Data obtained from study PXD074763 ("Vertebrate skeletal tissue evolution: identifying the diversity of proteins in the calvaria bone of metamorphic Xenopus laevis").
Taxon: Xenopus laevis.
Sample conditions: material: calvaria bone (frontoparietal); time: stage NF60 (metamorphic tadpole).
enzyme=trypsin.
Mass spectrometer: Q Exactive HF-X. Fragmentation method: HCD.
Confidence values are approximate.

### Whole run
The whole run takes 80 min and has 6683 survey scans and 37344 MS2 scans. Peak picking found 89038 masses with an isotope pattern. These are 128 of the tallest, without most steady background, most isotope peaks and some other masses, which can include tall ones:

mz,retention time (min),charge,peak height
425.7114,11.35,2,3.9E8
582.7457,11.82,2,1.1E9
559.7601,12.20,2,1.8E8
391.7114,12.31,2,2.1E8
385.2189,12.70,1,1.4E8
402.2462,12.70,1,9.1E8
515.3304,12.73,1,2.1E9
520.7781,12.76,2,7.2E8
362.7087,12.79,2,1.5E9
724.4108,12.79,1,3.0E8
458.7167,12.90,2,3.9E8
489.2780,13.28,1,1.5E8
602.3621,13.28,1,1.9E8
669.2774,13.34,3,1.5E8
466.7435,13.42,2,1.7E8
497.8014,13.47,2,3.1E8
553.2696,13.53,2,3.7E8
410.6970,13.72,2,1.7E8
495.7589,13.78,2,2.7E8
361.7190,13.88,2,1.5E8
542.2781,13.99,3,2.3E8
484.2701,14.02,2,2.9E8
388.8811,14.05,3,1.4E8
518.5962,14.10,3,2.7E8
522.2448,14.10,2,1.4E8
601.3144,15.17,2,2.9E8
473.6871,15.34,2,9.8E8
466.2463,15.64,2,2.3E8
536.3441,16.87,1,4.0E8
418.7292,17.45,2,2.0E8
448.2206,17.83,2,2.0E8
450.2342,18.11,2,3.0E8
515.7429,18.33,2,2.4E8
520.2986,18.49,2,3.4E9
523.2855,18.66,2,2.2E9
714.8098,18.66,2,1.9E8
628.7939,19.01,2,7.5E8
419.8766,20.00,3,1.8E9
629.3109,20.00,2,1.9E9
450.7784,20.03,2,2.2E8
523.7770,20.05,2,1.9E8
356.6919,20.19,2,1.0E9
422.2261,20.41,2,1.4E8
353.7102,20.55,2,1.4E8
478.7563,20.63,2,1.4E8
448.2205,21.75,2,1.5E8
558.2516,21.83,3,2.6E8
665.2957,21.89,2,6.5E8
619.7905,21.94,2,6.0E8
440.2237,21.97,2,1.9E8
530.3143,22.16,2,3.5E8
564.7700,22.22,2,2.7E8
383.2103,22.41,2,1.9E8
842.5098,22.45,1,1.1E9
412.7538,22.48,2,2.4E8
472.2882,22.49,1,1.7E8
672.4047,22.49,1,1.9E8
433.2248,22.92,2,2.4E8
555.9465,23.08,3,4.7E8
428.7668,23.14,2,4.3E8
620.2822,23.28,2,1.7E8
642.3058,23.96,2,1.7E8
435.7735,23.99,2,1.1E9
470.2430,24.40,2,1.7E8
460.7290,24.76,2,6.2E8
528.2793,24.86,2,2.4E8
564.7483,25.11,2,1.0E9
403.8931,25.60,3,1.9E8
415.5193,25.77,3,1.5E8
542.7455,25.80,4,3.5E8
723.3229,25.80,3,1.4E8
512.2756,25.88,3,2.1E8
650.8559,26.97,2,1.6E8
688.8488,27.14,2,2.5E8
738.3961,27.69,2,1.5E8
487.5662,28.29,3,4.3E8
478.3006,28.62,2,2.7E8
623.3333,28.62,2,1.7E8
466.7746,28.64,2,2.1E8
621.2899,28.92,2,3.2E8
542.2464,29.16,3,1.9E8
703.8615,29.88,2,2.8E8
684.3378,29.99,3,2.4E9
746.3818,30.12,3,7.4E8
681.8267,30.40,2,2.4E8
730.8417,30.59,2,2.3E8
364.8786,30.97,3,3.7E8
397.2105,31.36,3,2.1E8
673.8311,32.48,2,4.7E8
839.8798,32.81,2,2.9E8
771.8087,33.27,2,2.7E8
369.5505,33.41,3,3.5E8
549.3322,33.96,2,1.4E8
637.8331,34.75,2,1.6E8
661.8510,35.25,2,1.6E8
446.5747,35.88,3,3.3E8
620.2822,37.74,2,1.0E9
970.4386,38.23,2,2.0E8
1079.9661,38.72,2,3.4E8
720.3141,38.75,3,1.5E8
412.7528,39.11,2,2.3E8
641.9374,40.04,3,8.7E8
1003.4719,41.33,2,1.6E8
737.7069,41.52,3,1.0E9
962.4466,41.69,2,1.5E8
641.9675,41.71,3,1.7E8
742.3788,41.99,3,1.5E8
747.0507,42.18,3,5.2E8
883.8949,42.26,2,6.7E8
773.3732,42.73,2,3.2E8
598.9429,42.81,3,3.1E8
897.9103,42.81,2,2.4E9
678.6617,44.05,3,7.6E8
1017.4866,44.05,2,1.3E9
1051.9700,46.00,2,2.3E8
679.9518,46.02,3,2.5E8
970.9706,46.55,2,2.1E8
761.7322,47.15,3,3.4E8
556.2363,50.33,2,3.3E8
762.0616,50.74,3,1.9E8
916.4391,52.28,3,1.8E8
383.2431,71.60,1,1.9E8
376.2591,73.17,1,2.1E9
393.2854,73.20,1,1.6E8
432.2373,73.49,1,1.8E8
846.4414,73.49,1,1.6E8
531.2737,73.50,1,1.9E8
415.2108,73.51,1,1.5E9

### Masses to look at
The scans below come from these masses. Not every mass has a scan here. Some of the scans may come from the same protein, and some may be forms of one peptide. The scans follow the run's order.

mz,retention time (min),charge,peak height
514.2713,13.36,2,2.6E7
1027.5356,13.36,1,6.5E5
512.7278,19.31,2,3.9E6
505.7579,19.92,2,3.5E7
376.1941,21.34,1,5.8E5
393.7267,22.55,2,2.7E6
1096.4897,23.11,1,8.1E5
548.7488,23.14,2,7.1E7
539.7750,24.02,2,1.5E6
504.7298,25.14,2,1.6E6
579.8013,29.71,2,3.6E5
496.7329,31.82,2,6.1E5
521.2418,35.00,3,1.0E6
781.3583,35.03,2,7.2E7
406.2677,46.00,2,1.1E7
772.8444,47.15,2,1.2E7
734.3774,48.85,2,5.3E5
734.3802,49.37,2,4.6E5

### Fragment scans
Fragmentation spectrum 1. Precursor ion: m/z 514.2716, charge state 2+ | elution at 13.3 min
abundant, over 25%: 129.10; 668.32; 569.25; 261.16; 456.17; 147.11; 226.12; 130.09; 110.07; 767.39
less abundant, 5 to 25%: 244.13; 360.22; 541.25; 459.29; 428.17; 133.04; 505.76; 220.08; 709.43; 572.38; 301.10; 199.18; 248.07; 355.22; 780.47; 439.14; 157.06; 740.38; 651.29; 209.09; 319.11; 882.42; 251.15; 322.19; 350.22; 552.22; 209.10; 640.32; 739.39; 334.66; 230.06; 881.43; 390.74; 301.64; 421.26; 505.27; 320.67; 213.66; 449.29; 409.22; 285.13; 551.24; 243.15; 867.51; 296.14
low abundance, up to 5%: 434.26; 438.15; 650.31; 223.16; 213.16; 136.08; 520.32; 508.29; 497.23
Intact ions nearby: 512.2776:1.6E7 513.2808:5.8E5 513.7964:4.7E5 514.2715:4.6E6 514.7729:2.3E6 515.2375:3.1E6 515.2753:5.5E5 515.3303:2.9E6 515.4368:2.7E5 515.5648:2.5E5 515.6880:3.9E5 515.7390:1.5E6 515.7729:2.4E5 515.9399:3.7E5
Assignments:
y1: 147.11
y2: 261.16
y3: 360.22
y4: 459.29
y5: 572.38
y6: 709.43
y6++: 355.22
y7: 780.47
y7++: 390.74
y8: 867.51
y8++: 434.26
b2: 248.07
b3: 319.11
b4: 456.17
b5: 569.25
b5++: 285.13
b6: 668.32
b6++: 334.66
b7: 767.39
b8: 881.43
y1-H2O: 129.10
y1-NH3: 130.09
y2-H2O: 243.15
y2-NH3: 244.13
b2-H2O: 230.06
b3-H2O: 301.10
b4-H2O: 438.15
b5-H2O: 551.24
b6-H2O: 650.31
a1: 133.04
a2: 220.08
a4: 428.17
a5: 541.25
a6: 640.32
a7: 739.39
p-H2O++: 505.27
p-NH3++: 505.76
int AH: 209.10
int IV: 213.16
int HI-CO: 223.16
int HI: 251.15
int SAH: 296.14
int AHI: 322.19
int HIV: 350.22
int SAHI: 409.22
int AHIV: 421.26
int HIVV: 449.29
imm H: 110.07
Peptide: C[+57.0215]SAHIVVNK
How sure: 99%
Competing matches: n/a
Protein: T-kininogen 1 isoform X1 (kng1.S, A0A8J1KTU5)

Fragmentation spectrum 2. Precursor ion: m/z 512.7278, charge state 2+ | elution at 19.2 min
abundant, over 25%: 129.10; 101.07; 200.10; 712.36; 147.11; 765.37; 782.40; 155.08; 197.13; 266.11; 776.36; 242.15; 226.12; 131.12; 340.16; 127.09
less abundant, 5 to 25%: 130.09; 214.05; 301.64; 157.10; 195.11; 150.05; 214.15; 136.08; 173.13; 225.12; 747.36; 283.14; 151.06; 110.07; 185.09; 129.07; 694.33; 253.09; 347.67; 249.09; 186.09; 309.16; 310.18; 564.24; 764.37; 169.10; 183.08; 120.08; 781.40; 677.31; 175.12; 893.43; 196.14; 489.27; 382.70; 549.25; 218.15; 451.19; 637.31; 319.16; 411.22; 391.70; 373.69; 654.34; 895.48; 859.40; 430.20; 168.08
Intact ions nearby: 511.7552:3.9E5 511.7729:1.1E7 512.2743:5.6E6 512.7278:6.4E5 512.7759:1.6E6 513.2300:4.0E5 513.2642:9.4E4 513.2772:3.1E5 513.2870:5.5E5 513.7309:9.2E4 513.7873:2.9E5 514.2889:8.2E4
Assignments:
y1: 147.11
y2: 310.18
y3: 411.22
y6: 776.36
b2: 249.09
y1-H2O: 129.10
y1-NH3: 130.09
y6-CH4SO: 712.36
y7-CH4SO: 859.40
b2-CH4SO: 185.09
imm F: 120.08
imm Y: 136.08
Peptide: TM[+15.9949]AM[+15.9949]FTYK
How sure: 90%
Competing matches: n/a
Protein: a variant or close relative of T-kininogen 1 isoform X1 (kng1.S, A0A8J1KTU5)

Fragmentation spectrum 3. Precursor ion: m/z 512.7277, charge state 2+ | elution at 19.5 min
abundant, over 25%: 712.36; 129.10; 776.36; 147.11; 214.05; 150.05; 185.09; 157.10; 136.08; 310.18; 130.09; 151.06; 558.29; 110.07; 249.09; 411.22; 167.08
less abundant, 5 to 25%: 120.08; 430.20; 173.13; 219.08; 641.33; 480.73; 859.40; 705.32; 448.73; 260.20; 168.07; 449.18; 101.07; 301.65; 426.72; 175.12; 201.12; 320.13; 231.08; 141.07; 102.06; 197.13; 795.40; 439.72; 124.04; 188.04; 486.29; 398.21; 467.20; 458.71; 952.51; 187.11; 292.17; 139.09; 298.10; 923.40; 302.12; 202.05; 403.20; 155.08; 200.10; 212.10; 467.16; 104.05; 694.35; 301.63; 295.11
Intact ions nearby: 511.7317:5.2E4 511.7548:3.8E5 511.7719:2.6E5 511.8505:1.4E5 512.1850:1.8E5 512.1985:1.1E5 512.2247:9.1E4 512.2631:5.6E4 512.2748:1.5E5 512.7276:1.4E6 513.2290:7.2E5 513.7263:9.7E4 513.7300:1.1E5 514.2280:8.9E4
Same precursor as scan 2 and at about the same time. The peaks in common include that scan's b2, y1, y2, y3 and y6.
Assignments:
y1: 147.11
y2: 310.18
y3: 411.22
y4: 558.29
y5: 705.32
y6: 776.36
y7: 923.40
b2: 249.09
b3: 320.13
b4: 467.16
y1-H2O: 129.10
y1-NH3: 130.09
y2-H2O: 292.17
y5-CH4SO: 641.33
y6-CH4SO: 712.36
y7-CH4SO: 859.40
b2-CH4SO: 185.09
b2-H2O: 231.08
b3-H2O: 302.12
p-CH4SO++: 480.73
int AM[+15.9949]FT: 467.20
imm M: 104.05
imm F: 120.08
imm Y: 136.08
Peptide: TM[+15.9949]AM[+15.9949]FTYK
How sure: 99%
Competing matches: n/a
Protein: a variant or close relative of T-kininogen 1 isoform X1 (kng1.S, A0A8J1KTU5)

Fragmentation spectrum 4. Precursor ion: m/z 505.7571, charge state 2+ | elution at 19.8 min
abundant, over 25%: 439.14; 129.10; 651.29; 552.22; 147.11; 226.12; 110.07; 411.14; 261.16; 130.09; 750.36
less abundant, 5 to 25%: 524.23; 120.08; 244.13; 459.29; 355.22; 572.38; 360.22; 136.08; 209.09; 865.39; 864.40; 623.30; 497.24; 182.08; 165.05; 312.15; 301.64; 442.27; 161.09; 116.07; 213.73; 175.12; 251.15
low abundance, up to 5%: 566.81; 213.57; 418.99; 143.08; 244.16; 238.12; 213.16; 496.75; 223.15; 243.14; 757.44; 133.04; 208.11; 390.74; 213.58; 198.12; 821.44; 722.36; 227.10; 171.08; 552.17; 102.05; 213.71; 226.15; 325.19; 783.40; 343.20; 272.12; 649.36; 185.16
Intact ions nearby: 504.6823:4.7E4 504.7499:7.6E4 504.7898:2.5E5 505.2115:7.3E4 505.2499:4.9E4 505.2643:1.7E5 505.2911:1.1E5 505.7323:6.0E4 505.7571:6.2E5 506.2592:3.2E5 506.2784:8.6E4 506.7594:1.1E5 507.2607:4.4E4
Compared with scan 1, this peptide measures about 17.03 Da lighter. Shared peaks include scan 1's y1, y2, y3, y4, y5, y6++ and y7++. Shifted by that mass: scan 1's b4 to 439.14, b5 to 552.22, b6 to 651.29, b7 to 750.36, b8 to 864.40.
Assignments:
y1: 147.11
y2: 261.16
y3: 360.22
y4: 459.29
y5: 572.38
y6++: 355.22
y7++: 390.74
b4: 439.14
b5: 552.22
b6: 651.29
b7: 750.36
b8: 864.40
y1-H2O: 129.10
y1-NH3: 130.09
y2-H2O: 243.14
y2-NH3: 244.13
y3-NH3: 343.20
a4: 411.14
a5: 524.23
a6: 623.30
a7: 722.36
p-H2O++: 496.75
p-NH3++: 497.24
int IV-CO: 185.16
int IV: 213.16
int HI-CO: 223.15
int HI: 251.15
imm H: 110.07
Peptide: C[+39.9949]SAHIVVNK
How sure: 75%
Competing matches: something unlisted (prob. 25%)
Protein: T-kininogen 1 isoform X1 (kng1.S, A0A8J1KTU5), if the peptide is right

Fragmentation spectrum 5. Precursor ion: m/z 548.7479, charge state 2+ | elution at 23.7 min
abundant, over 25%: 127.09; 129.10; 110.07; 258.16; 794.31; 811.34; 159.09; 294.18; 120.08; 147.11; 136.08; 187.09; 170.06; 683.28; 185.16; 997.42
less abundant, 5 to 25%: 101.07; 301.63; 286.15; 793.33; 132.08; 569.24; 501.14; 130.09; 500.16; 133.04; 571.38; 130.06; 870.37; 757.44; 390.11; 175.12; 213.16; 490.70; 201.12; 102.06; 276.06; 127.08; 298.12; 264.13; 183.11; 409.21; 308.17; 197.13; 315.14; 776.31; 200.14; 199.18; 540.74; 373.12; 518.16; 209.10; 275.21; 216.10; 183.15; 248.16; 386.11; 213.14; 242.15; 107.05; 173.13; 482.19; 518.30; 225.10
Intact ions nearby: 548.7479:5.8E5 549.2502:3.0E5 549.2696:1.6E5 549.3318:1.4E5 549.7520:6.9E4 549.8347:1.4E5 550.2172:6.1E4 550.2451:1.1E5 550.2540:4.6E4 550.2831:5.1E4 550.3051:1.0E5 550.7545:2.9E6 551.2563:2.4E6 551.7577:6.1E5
Assignments:
y1: 147.11
y2: 294.18
y3: 409.21
y4: 569.24
y5: 683.28
y6: 811.34
y7: 997.42
b2: 286.15
y1-H2O: 129.10
y1-NH3: 130.09
y6-H2O: 793.33
y6-NH3: 794.31
y7-NH3++: 490.70
a2: 258.16
int NC[+57.0215]D: 390.11
int QNC[+57.0215]D: 518.16
imm Q: 101.07
imm F: 120.08
imm C(cam): 133.04
imm W: 159.09
Peptide: VWQNC[+57.0215]DFK
How sure: 99%
Competing matches: n/a
Protein: T-kininogen 1 isoform X1 (kng1.S, A0A8J1KTU5)

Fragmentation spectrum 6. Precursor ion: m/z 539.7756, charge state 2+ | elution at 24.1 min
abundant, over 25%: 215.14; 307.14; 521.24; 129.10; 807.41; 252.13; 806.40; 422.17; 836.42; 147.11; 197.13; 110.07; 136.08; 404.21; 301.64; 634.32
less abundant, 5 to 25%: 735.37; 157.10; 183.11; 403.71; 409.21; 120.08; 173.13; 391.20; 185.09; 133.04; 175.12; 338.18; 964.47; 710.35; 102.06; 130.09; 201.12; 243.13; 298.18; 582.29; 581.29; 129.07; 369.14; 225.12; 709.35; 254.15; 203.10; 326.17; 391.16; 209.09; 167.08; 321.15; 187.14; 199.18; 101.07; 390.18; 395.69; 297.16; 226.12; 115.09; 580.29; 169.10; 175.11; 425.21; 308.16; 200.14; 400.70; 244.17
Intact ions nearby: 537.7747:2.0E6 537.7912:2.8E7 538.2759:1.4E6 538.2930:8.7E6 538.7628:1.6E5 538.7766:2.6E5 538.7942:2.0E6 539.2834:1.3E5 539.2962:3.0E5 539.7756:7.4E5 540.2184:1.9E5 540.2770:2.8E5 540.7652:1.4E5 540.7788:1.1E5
Assignments:
y1: 175.12
y3: 391.20
y5: 634.32
y6: 735.37
y7: 836.42
b2: 243.13
b2-H2O: 225.12
b3-H2O: 326.17
a1: 102.06
a2: 215.14
Peptide: EITTSRSER
How sure: 55%
Competing matches: EITLSC[+57.0215]VEK (prob. 15%); something unlisted (prob. 30%)
Different peptides fit this precursor.
Protein: Sterile alpha motif domain-containing protein 7 (samd7.L, A0A1L8GA48), if the peptide is right

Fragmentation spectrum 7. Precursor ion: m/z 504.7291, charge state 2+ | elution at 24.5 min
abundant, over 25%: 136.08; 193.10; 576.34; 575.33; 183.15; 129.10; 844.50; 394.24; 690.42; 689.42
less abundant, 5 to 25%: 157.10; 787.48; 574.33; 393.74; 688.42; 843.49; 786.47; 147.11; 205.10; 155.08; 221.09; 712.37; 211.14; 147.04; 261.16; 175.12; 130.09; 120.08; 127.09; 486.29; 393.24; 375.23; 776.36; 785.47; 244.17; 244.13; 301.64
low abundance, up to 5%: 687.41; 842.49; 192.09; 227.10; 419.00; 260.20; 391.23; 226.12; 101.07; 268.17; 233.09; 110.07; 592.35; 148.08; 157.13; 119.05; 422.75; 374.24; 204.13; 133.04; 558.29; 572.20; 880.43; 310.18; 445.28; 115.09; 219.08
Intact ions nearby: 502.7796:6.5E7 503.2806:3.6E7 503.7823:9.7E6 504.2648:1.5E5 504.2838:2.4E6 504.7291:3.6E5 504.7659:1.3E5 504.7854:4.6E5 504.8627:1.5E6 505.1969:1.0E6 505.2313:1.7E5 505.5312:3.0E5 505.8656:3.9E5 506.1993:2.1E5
Relative to scan 3, the neutral mass is about 16.00 Da lighter. Recurring here: scan 3's y1, y2, y4 and y6. Shifted by that mass: that scan's b2 to 233.09.
Assignments:
y1: 147.11
y2: 310.18
y4: 558.29
y6: 776.36
b2: 233.09
y1-H2O: 129.10
y1-NH3: 130.09
y6-CH4SO: 712.37
a2: 205.10
imm F: 120.08
imm Y: 136.08
Peptide: TMAM[+15.9949]FTYK
How sure: 98%
Competing matches: n/a
Protein: a variant or close relative of T-kininogen 1 isoform X1 (kng1.S, A0A8J1KTU5)

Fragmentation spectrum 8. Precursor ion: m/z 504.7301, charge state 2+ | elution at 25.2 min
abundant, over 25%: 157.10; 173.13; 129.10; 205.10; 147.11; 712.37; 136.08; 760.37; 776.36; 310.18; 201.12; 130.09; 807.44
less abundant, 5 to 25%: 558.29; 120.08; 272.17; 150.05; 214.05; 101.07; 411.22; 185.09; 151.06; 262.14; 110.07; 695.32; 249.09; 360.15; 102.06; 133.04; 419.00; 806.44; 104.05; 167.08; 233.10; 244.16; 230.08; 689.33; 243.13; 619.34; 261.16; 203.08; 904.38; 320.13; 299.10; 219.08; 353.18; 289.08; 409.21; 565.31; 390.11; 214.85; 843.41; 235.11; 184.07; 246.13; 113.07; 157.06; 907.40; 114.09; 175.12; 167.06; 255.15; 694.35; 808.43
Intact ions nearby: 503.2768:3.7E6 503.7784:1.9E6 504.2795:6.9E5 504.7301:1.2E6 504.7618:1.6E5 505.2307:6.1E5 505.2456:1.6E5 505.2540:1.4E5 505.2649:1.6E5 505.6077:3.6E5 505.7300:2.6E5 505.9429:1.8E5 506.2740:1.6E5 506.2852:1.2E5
Same precursor as scan 7. A modification may sit on another residue here, which would move the fragments between the two sites. Shared peaks include that scan's y1, y2 and y4.
Assignments:
y1: 147.11
y2: 310.18
y3: 411.22
y4: 558.29
y5: 689.33
y6: 760.37
y7: 907.40
b2: 249.09
b3: 320.13
y1-H2O: 129.10
y1-NH3: 130.09
y7-CH4SO: 843.41
b2-CH4SO: 185.09
imm M: 104.05
imm F: 120.08
imm Y: 136.08
Peptide: TM[+15.9949]AMFTYK
How sure: 99%
Competing matches: n/a
Protein: a variant or close relative of T-kininogen 1 isoform X1 (kng1.S, A0A8J1KTU5)

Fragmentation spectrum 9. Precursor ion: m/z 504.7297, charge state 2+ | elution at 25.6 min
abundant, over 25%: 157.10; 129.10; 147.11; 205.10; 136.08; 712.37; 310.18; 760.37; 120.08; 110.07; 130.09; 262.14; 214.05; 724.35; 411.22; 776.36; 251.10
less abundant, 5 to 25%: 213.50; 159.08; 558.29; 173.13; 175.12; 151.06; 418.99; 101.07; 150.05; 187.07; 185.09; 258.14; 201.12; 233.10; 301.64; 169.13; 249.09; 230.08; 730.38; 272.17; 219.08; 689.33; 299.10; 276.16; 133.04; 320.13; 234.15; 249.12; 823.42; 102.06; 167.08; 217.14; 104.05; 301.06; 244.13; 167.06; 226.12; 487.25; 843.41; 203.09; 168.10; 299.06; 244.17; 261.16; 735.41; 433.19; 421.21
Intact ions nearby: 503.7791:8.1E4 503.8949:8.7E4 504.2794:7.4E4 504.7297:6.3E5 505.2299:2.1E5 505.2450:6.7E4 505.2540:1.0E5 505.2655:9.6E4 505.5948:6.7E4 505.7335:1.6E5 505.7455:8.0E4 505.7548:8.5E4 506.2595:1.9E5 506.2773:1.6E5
The same precursor as scan 8 and at about the same time. Recurring here: that scan's b2, b3, y1, y2, y3, y4, y5 and y6.
Assignments:
y1: 147.11
y2: 310.18
y3: 411.22
y4: 558.29
y5: 689.33
y6: 760.37
b2: 249.09
b3: 320.13
y1-H2O: 129.10
y1-NH3: 130.09
y7-CH4SO: 843.41
b2-CH4SO: 185.09
imm M: 104.05
imm F: 120.08
imm Y: 136.08
Peptide: TM[+15.9949]AMFTYK
How sure: 98%
Competing matches: n/a
Protein: a variant or close relative of T-kininogen 1 isoform X1 (kng1.S, A0A8J1KTU5)

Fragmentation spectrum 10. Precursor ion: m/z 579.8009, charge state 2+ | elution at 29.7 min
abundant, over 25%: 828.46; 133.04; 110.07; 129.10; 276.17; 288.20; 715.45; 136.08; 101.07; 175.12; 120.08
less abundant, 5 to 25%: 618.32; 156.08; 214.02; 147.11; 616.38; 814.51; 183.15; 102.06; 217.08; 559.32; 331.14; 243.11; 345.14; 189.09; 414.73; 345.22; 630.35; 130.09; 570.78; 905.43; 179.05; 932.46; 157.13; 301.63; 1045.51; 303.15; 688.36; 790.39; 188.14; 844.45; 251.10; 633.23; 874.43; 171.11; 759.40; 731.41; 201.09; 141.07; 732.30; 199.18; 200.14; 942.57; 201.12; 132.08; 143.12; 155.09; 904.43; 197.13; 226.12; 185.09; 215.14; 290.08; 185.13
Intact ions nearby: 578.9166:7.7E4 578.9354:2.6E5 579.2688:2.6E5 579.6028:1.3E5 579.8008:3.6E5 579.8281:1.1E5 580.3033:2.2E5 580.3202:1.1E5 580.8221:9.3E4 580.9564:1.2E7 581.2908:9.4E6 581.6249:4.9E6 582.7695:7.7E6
Assignments:
y1: 175.12
y2: 276.17
y5: 618.32
y6: 731.41
y7: 828.46
y7++: 414.73
y9: 1045.51
b2: 171.11
b3: 331.14
a2: 143.12
a3: 303.15
imm C(cam): 133.04
Peptide: LGC[+57.0215]PINLDTR
How sure: 99%
Competing matches: n/a
Protein: T-kininogen 1 isoform X1 (kng1.S, A0A8J1KTU5)

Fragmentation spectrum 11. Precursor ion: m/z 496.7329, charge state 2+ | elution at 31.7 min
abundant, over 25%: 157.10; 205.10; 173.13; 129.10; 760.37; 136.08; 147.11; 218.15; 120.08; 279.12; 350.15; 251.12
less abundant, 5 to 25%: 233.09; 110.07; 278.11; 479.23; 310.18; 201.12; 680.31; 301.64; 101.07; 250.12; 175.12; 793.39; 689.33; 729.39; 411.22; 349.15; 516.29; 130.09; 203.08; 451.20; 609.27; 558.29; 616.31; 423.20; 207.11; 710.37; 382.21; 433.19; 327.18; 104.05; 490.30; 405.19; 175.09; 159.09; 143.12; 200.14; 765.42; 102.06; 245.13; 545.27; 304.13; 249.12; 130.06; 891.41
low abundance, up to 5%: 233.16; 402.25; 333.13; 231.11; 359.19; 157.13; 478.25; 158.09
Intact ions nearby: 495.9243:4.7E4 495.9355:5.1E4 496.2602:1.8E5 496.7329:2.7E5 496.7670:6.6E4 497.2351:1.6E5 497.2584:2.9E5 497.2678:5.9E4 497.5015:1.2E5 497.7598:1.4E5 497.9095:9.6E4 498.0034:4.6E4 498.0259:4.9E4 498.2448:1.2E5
Compared with scan 7, the neutral mass is about 15.99 Da lighter. The peaks in common include scan 7's b2, y1, y2 and y4. Shifted by that mass: that scan's y6 to 760.37.
Assignments:
y1: 147.11
y2: 310.18
y3: 411.22
y4: 558.29
y5: 689.33
y6: 760.37
y7: 891.41
b2: 233.09
b3: 304.13
y1-H2O: 129.10
y1-NH3: 130.09
a2: 205.10
int AMF: 350.15
int AMFT: 451.20
imm M: 104.05
imm F: 120.08
imm Y: 136.08
Peptide: TMAMFTYK
How sure: 99%
Competing matches: n/a
Protein: a variant or close relative of T-kininogen 1 isoform X1 (kng1.S, A0A8J1KTU5)

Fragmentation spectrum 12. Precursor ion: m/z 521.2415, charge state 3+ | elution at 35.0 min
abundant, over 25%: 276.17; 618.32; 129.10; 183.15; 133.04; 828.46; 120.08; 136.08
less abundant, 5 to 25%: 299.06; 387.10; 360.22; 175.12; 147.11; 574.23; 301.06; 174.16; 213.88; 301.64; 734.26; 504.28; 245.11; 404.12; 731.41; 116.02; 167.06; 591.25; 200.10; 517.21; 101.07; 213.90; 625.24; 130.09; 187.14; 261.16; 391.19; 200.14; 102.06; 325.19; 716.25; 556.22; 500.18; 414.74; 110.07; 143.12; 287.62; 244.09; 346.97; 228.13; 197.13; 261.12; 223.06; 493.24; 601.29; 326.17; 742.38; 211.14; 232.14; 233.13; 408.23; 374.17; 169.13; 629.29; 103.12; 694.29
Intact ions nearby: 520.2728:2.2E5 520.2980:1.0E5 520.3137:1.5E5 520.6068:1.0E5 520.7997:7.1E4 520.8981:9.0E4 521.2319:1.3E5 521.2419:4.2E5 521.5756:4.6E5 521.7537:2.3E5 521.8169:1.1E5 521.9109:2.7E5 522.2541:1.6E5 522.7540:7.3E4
Against scan 10, the neutral mass is about 403.12 Da heavier. Recurring here: that scan's y1, y2, y5, y6, y7 and y7++. Moved by the same mass: that scan's b2 to 574.23 (b5 here), b3 to 734.26 (b6 here).
Assignments:
y1: 175.12
y2: 276.17
y3: 391.19
y4: 504.28
y5: 618.32
y6: 731.41
y7: 828.46
y7++: 414.74
b2: 244.09
b3: 404.12
b4: 517.21
b5: 574.23
b6: 734.26
y3-NH3: 374.17
y5-NH3: 601.29
b3-NH3: 387.10
b4-NH3: 500.18
b5-H2O: 556.22
b6-H2O: 716.25
a1: 101.07
int PI-CO: 183.15
int IN-CO: 200.14
int PI: 211.14
int IN: 228.13
int PIN: 325.19
imm C(cam): 133.04
Peptide: QDC[+57.0215]LGC[+57.0215]PINLDTR
How sure: 99%
Competing matches: n/a
Protein: T-kininogen 1 isoform X1 (kng1.S, A0A8J1KTU5)

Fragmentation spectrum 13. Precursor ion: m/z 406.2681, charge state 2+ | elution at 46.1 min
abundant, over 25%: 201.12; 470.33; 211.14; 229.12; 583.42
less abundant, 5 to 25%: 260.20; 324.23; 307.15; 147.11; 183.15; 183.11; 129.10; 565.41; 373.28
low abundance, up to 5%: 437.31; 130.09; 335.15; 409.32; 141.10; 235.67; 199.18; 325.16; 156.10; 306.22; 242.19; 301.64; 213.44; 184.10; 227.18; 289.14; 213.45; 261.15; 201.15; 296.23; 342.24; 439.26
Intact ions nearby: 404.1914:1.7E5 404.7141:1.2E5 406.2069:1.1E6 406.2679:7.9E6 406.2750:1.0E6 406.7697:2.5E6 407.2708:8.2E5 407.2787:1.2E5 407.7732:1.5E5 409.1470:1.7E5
Assignments:
y1: 147.11
y2: 260.20
y3: 373.28
y4: 470.33
y4++: 235.67
y5: 583.42
b2: 229.12
b4: 439.26
y1-H2O: 129.10
y1-NH3: 130.09
y2-H2O: 242.19
a2: 201.12
int LP-CO: 183.15
int LL-CO: 199.18
int LP: 211.14
int LL: 227.18
int LLP: 324.23
int LLPL: 437.31
Peptide: DLLPLIK
How sure: 50%
Competing matches: DLLPIIK (prob. 50%)
The I/L forms fit the peaks equally well.
Protein: T-kininogen 1 isoform X1 (kng1.S, A0A8J1KTU5)

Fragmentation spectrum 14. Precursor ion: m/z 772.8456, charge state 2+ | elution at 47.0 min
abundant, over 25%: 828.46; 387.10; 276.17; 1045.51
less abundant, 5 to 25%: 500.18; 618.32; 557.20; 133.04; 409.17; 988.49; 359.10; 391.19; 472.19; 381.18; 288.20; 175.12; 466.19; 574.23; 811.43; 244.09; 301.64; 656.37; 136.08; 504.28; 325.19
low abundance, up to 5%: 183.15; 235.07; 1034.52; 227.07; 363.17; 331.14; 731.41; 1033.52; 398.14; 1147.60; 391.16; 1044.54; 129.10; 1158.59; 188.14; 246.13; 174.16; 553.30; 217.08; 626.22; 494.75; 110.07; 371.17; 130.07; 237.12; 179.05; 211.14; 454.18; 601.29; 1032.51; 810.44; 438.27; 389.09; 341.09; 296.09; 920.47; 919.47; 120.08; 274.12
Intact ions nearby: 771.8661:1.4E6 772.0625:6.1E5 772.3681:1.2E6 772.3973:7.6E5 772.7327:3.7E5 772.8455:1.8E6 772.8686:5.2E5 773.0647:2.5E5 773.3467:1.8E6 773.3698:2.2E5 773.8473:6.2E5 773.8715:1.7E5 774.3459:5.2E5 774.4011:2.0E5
Compared with scan 12, the neutral mass is about 17.03 Da lighter. Recurring here: scan 12's y1, y2, y3, y4, y5, y6 and y7. Shifted by that mass: scan 12's b2 to 227.07, b3 to 387.10, b4 to 500.18, b5 to 557.20.
Assignments:
y1: 175.12
y2: 276.17
y3: 391.19
y4: 504.28
y5: 618.32
y6: 731.41
y7: 828.46
y8: 988.49
y8++: 494.75
y9: 1045.51
y10: 1158.59
b2: 227.07
b3: 387.10
b4: 500.18
b5: 557.20
y5-NH3: 601.29
y7-H2O: 810.44
y7-NH3: 811.43
a3: 359.10
a4: 472.19
int PI-CO: 183.15
int PI: 211.14
int DT: 217.08
int C[+57.0215]L-CO: 246.13
int C[+57.0215]L: 274.12
int PIN: 325.19
int C[+57.0215]LG: 331.14
int C[+57.0215]PI: 371.17
int PINL: 438.27
int PINLD: 553.30
imm C(cam): 133.04
Peptide: [-17.0265]-QDC[+57.0215]LGC[+57.0215]PINLDTR
How sure: 99%
Competing matches: n/a
Protein: T-kininogen 1 isoform X1 (kng1.S, A0A8J1KTU5)

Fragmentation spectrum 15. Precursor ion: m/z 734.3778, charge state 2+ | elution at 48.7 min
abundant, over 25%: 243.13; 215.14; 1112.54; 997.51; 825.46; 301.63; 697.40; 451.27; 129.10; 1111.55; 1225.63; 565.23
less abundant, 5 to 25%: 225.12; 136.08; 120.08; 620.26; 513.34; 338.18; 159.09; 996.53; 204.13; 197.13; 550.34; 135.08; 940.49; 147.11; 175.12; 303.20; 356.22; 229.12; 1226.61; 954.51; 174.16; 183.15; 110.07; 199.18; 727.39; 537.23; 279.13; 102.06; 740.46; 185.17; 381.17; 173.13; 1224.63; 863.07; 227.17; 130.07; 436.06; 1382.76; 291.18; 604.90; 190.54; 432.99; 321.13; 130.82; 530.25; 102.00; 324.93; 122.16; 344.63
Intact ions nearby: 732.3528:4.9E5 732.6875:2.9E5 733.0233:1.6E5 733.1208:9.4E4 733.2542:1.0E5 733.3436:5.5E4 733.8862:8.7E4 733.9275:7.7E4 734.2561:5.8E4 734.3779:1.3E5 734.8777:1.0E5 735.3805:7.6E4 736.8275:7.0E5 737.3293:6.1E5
Assignments:
y1: 175.12
y2: 338.18
y3: 451.27
y4: 550.34
y5: 697.40
y6: 825.46
y7: 940.49
y8: 997.51
y9: 1112.54
y10: 1225.63
b2: 243.13
b3: 356.22
b2-H2O: 225.12
a1: 102.06
a2: 215.14
int LI-CO: 199.18
int LI: 227.17
int ID: 229.12
imm F: 120.08
imm Y: 136.08
Peptide: ELIDGN[+0.9840]QFVLYR
How sure: 99%
Competing matches: n/a
Protein: T-kininogen 1 isoform X1 (kng1.S, A0A8J1KTU5)

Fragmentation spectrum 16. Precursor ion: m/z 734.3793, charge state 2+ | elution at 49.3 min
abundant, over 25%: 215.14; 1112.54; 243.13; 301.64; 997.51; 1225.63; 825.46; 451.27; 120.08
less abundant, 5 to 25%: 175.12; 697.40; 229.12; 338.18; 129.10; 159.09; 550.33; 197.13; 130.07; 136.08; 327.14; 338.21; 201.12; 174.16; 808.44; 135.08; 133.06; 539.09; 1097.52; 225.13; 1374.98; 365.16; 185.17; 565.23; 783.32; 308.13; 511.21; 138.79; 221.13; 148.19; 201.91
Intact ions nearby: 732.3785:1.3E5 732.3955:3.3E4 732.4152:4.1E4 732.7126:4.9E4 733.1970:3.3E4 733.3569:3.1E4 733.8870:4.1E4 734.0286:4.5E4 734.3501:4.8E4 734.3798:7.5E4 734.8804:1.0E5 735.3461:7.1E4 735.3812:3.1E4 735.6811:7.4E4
The same precursor as scan 15. Shared peaks include scan 15's y2, y3, y4, y5, y6, y8, y9 and y10.
Assignments:
y1: 175.12
y2: 338.18
y3: 451.27
y4: 550.33
y5: 697.40
y6: 825.46
y8: 997.51
y9: 1112.54
y10: 1225.63
b2: 243.13
y6-NH3: 808.44
b2-H2O: 225.13
b3-H2O: 338.21
a2: 215.14
int ID-CO: 201.12
int ID: 229.12
imm F: 120.08
imm Y: 136.08
Peptide: ELIDGN[+0.9840]QFVLYR
How sure: 98%
Competing matches: n/a
Protein: T-kininogen 1 isoform X1 (kng1.S, A0A8J1KTU5)

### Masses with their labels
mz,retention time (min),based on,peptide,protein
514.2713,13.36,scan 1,C[+57.0215]SAHIVVNK,kng1.S
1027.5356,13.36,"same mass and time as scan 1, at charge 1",C[+57.0215]SAHIVVNK,kng1.S
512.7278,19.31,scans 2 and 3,TM[+15.9949]AM[+15.9949]FTYK,a variant or close relative of kng1.S
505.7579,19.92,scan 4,C[+39.9949]SAHIVVNK (uncertain),"kng1.S, if the peptide is right"
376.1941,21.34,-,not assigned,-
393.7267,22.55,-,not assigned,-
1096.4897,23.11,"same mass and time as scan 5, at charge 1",VWQNC[+57.0215]DFK,kng1.S
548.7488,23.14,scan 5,VWQNC[+57.0215]DFK,kng1.S
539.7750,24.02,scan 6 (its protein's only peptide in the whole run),EITTSRSER (uncertain),"samd7.L, if the peptide is right (rests on one peptide)"
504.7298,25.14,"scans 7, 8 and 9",TM[+15.9949]AMFTYK,a variant or close relative of kng1.S
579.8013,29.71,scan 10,LGC[+57.0215]PINLDTR,kng1.S
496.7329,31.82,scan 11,TMAMFTYK,a variant or close relative of kng1.S
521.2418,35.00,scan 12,QDC[+57.0215]LGC[+57.0215]PINLDTR,kng1.S
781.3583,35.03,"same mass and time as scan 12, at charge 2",QDC[+57.0215]LGC[+57.0215]PINLDTR,kng1.S
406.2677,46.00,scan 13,DLLPLIK (I or L uncertain),kng1.S
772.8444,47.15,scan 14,[-17.0265]-QDC[+57.0215]LGC[+57.0215]PINLDTR,kng1.S
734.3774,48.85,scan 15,ELIDGN[+0.9840]QFVLYR,kng1.S
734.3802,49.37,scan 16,ELIDGN[+0.9840]QFVLYR,kng1.S

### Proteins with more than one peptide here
- Scans 1, 2, 3, 5, 7, 8, 9, 10, 11, 12, 13, 14, 15 and 16: 7 peptides of T-kininogen 1 isoform X1 (kng1.S, A0A8J1KTU5) or of its close relatives. Scan 4 may belong here too.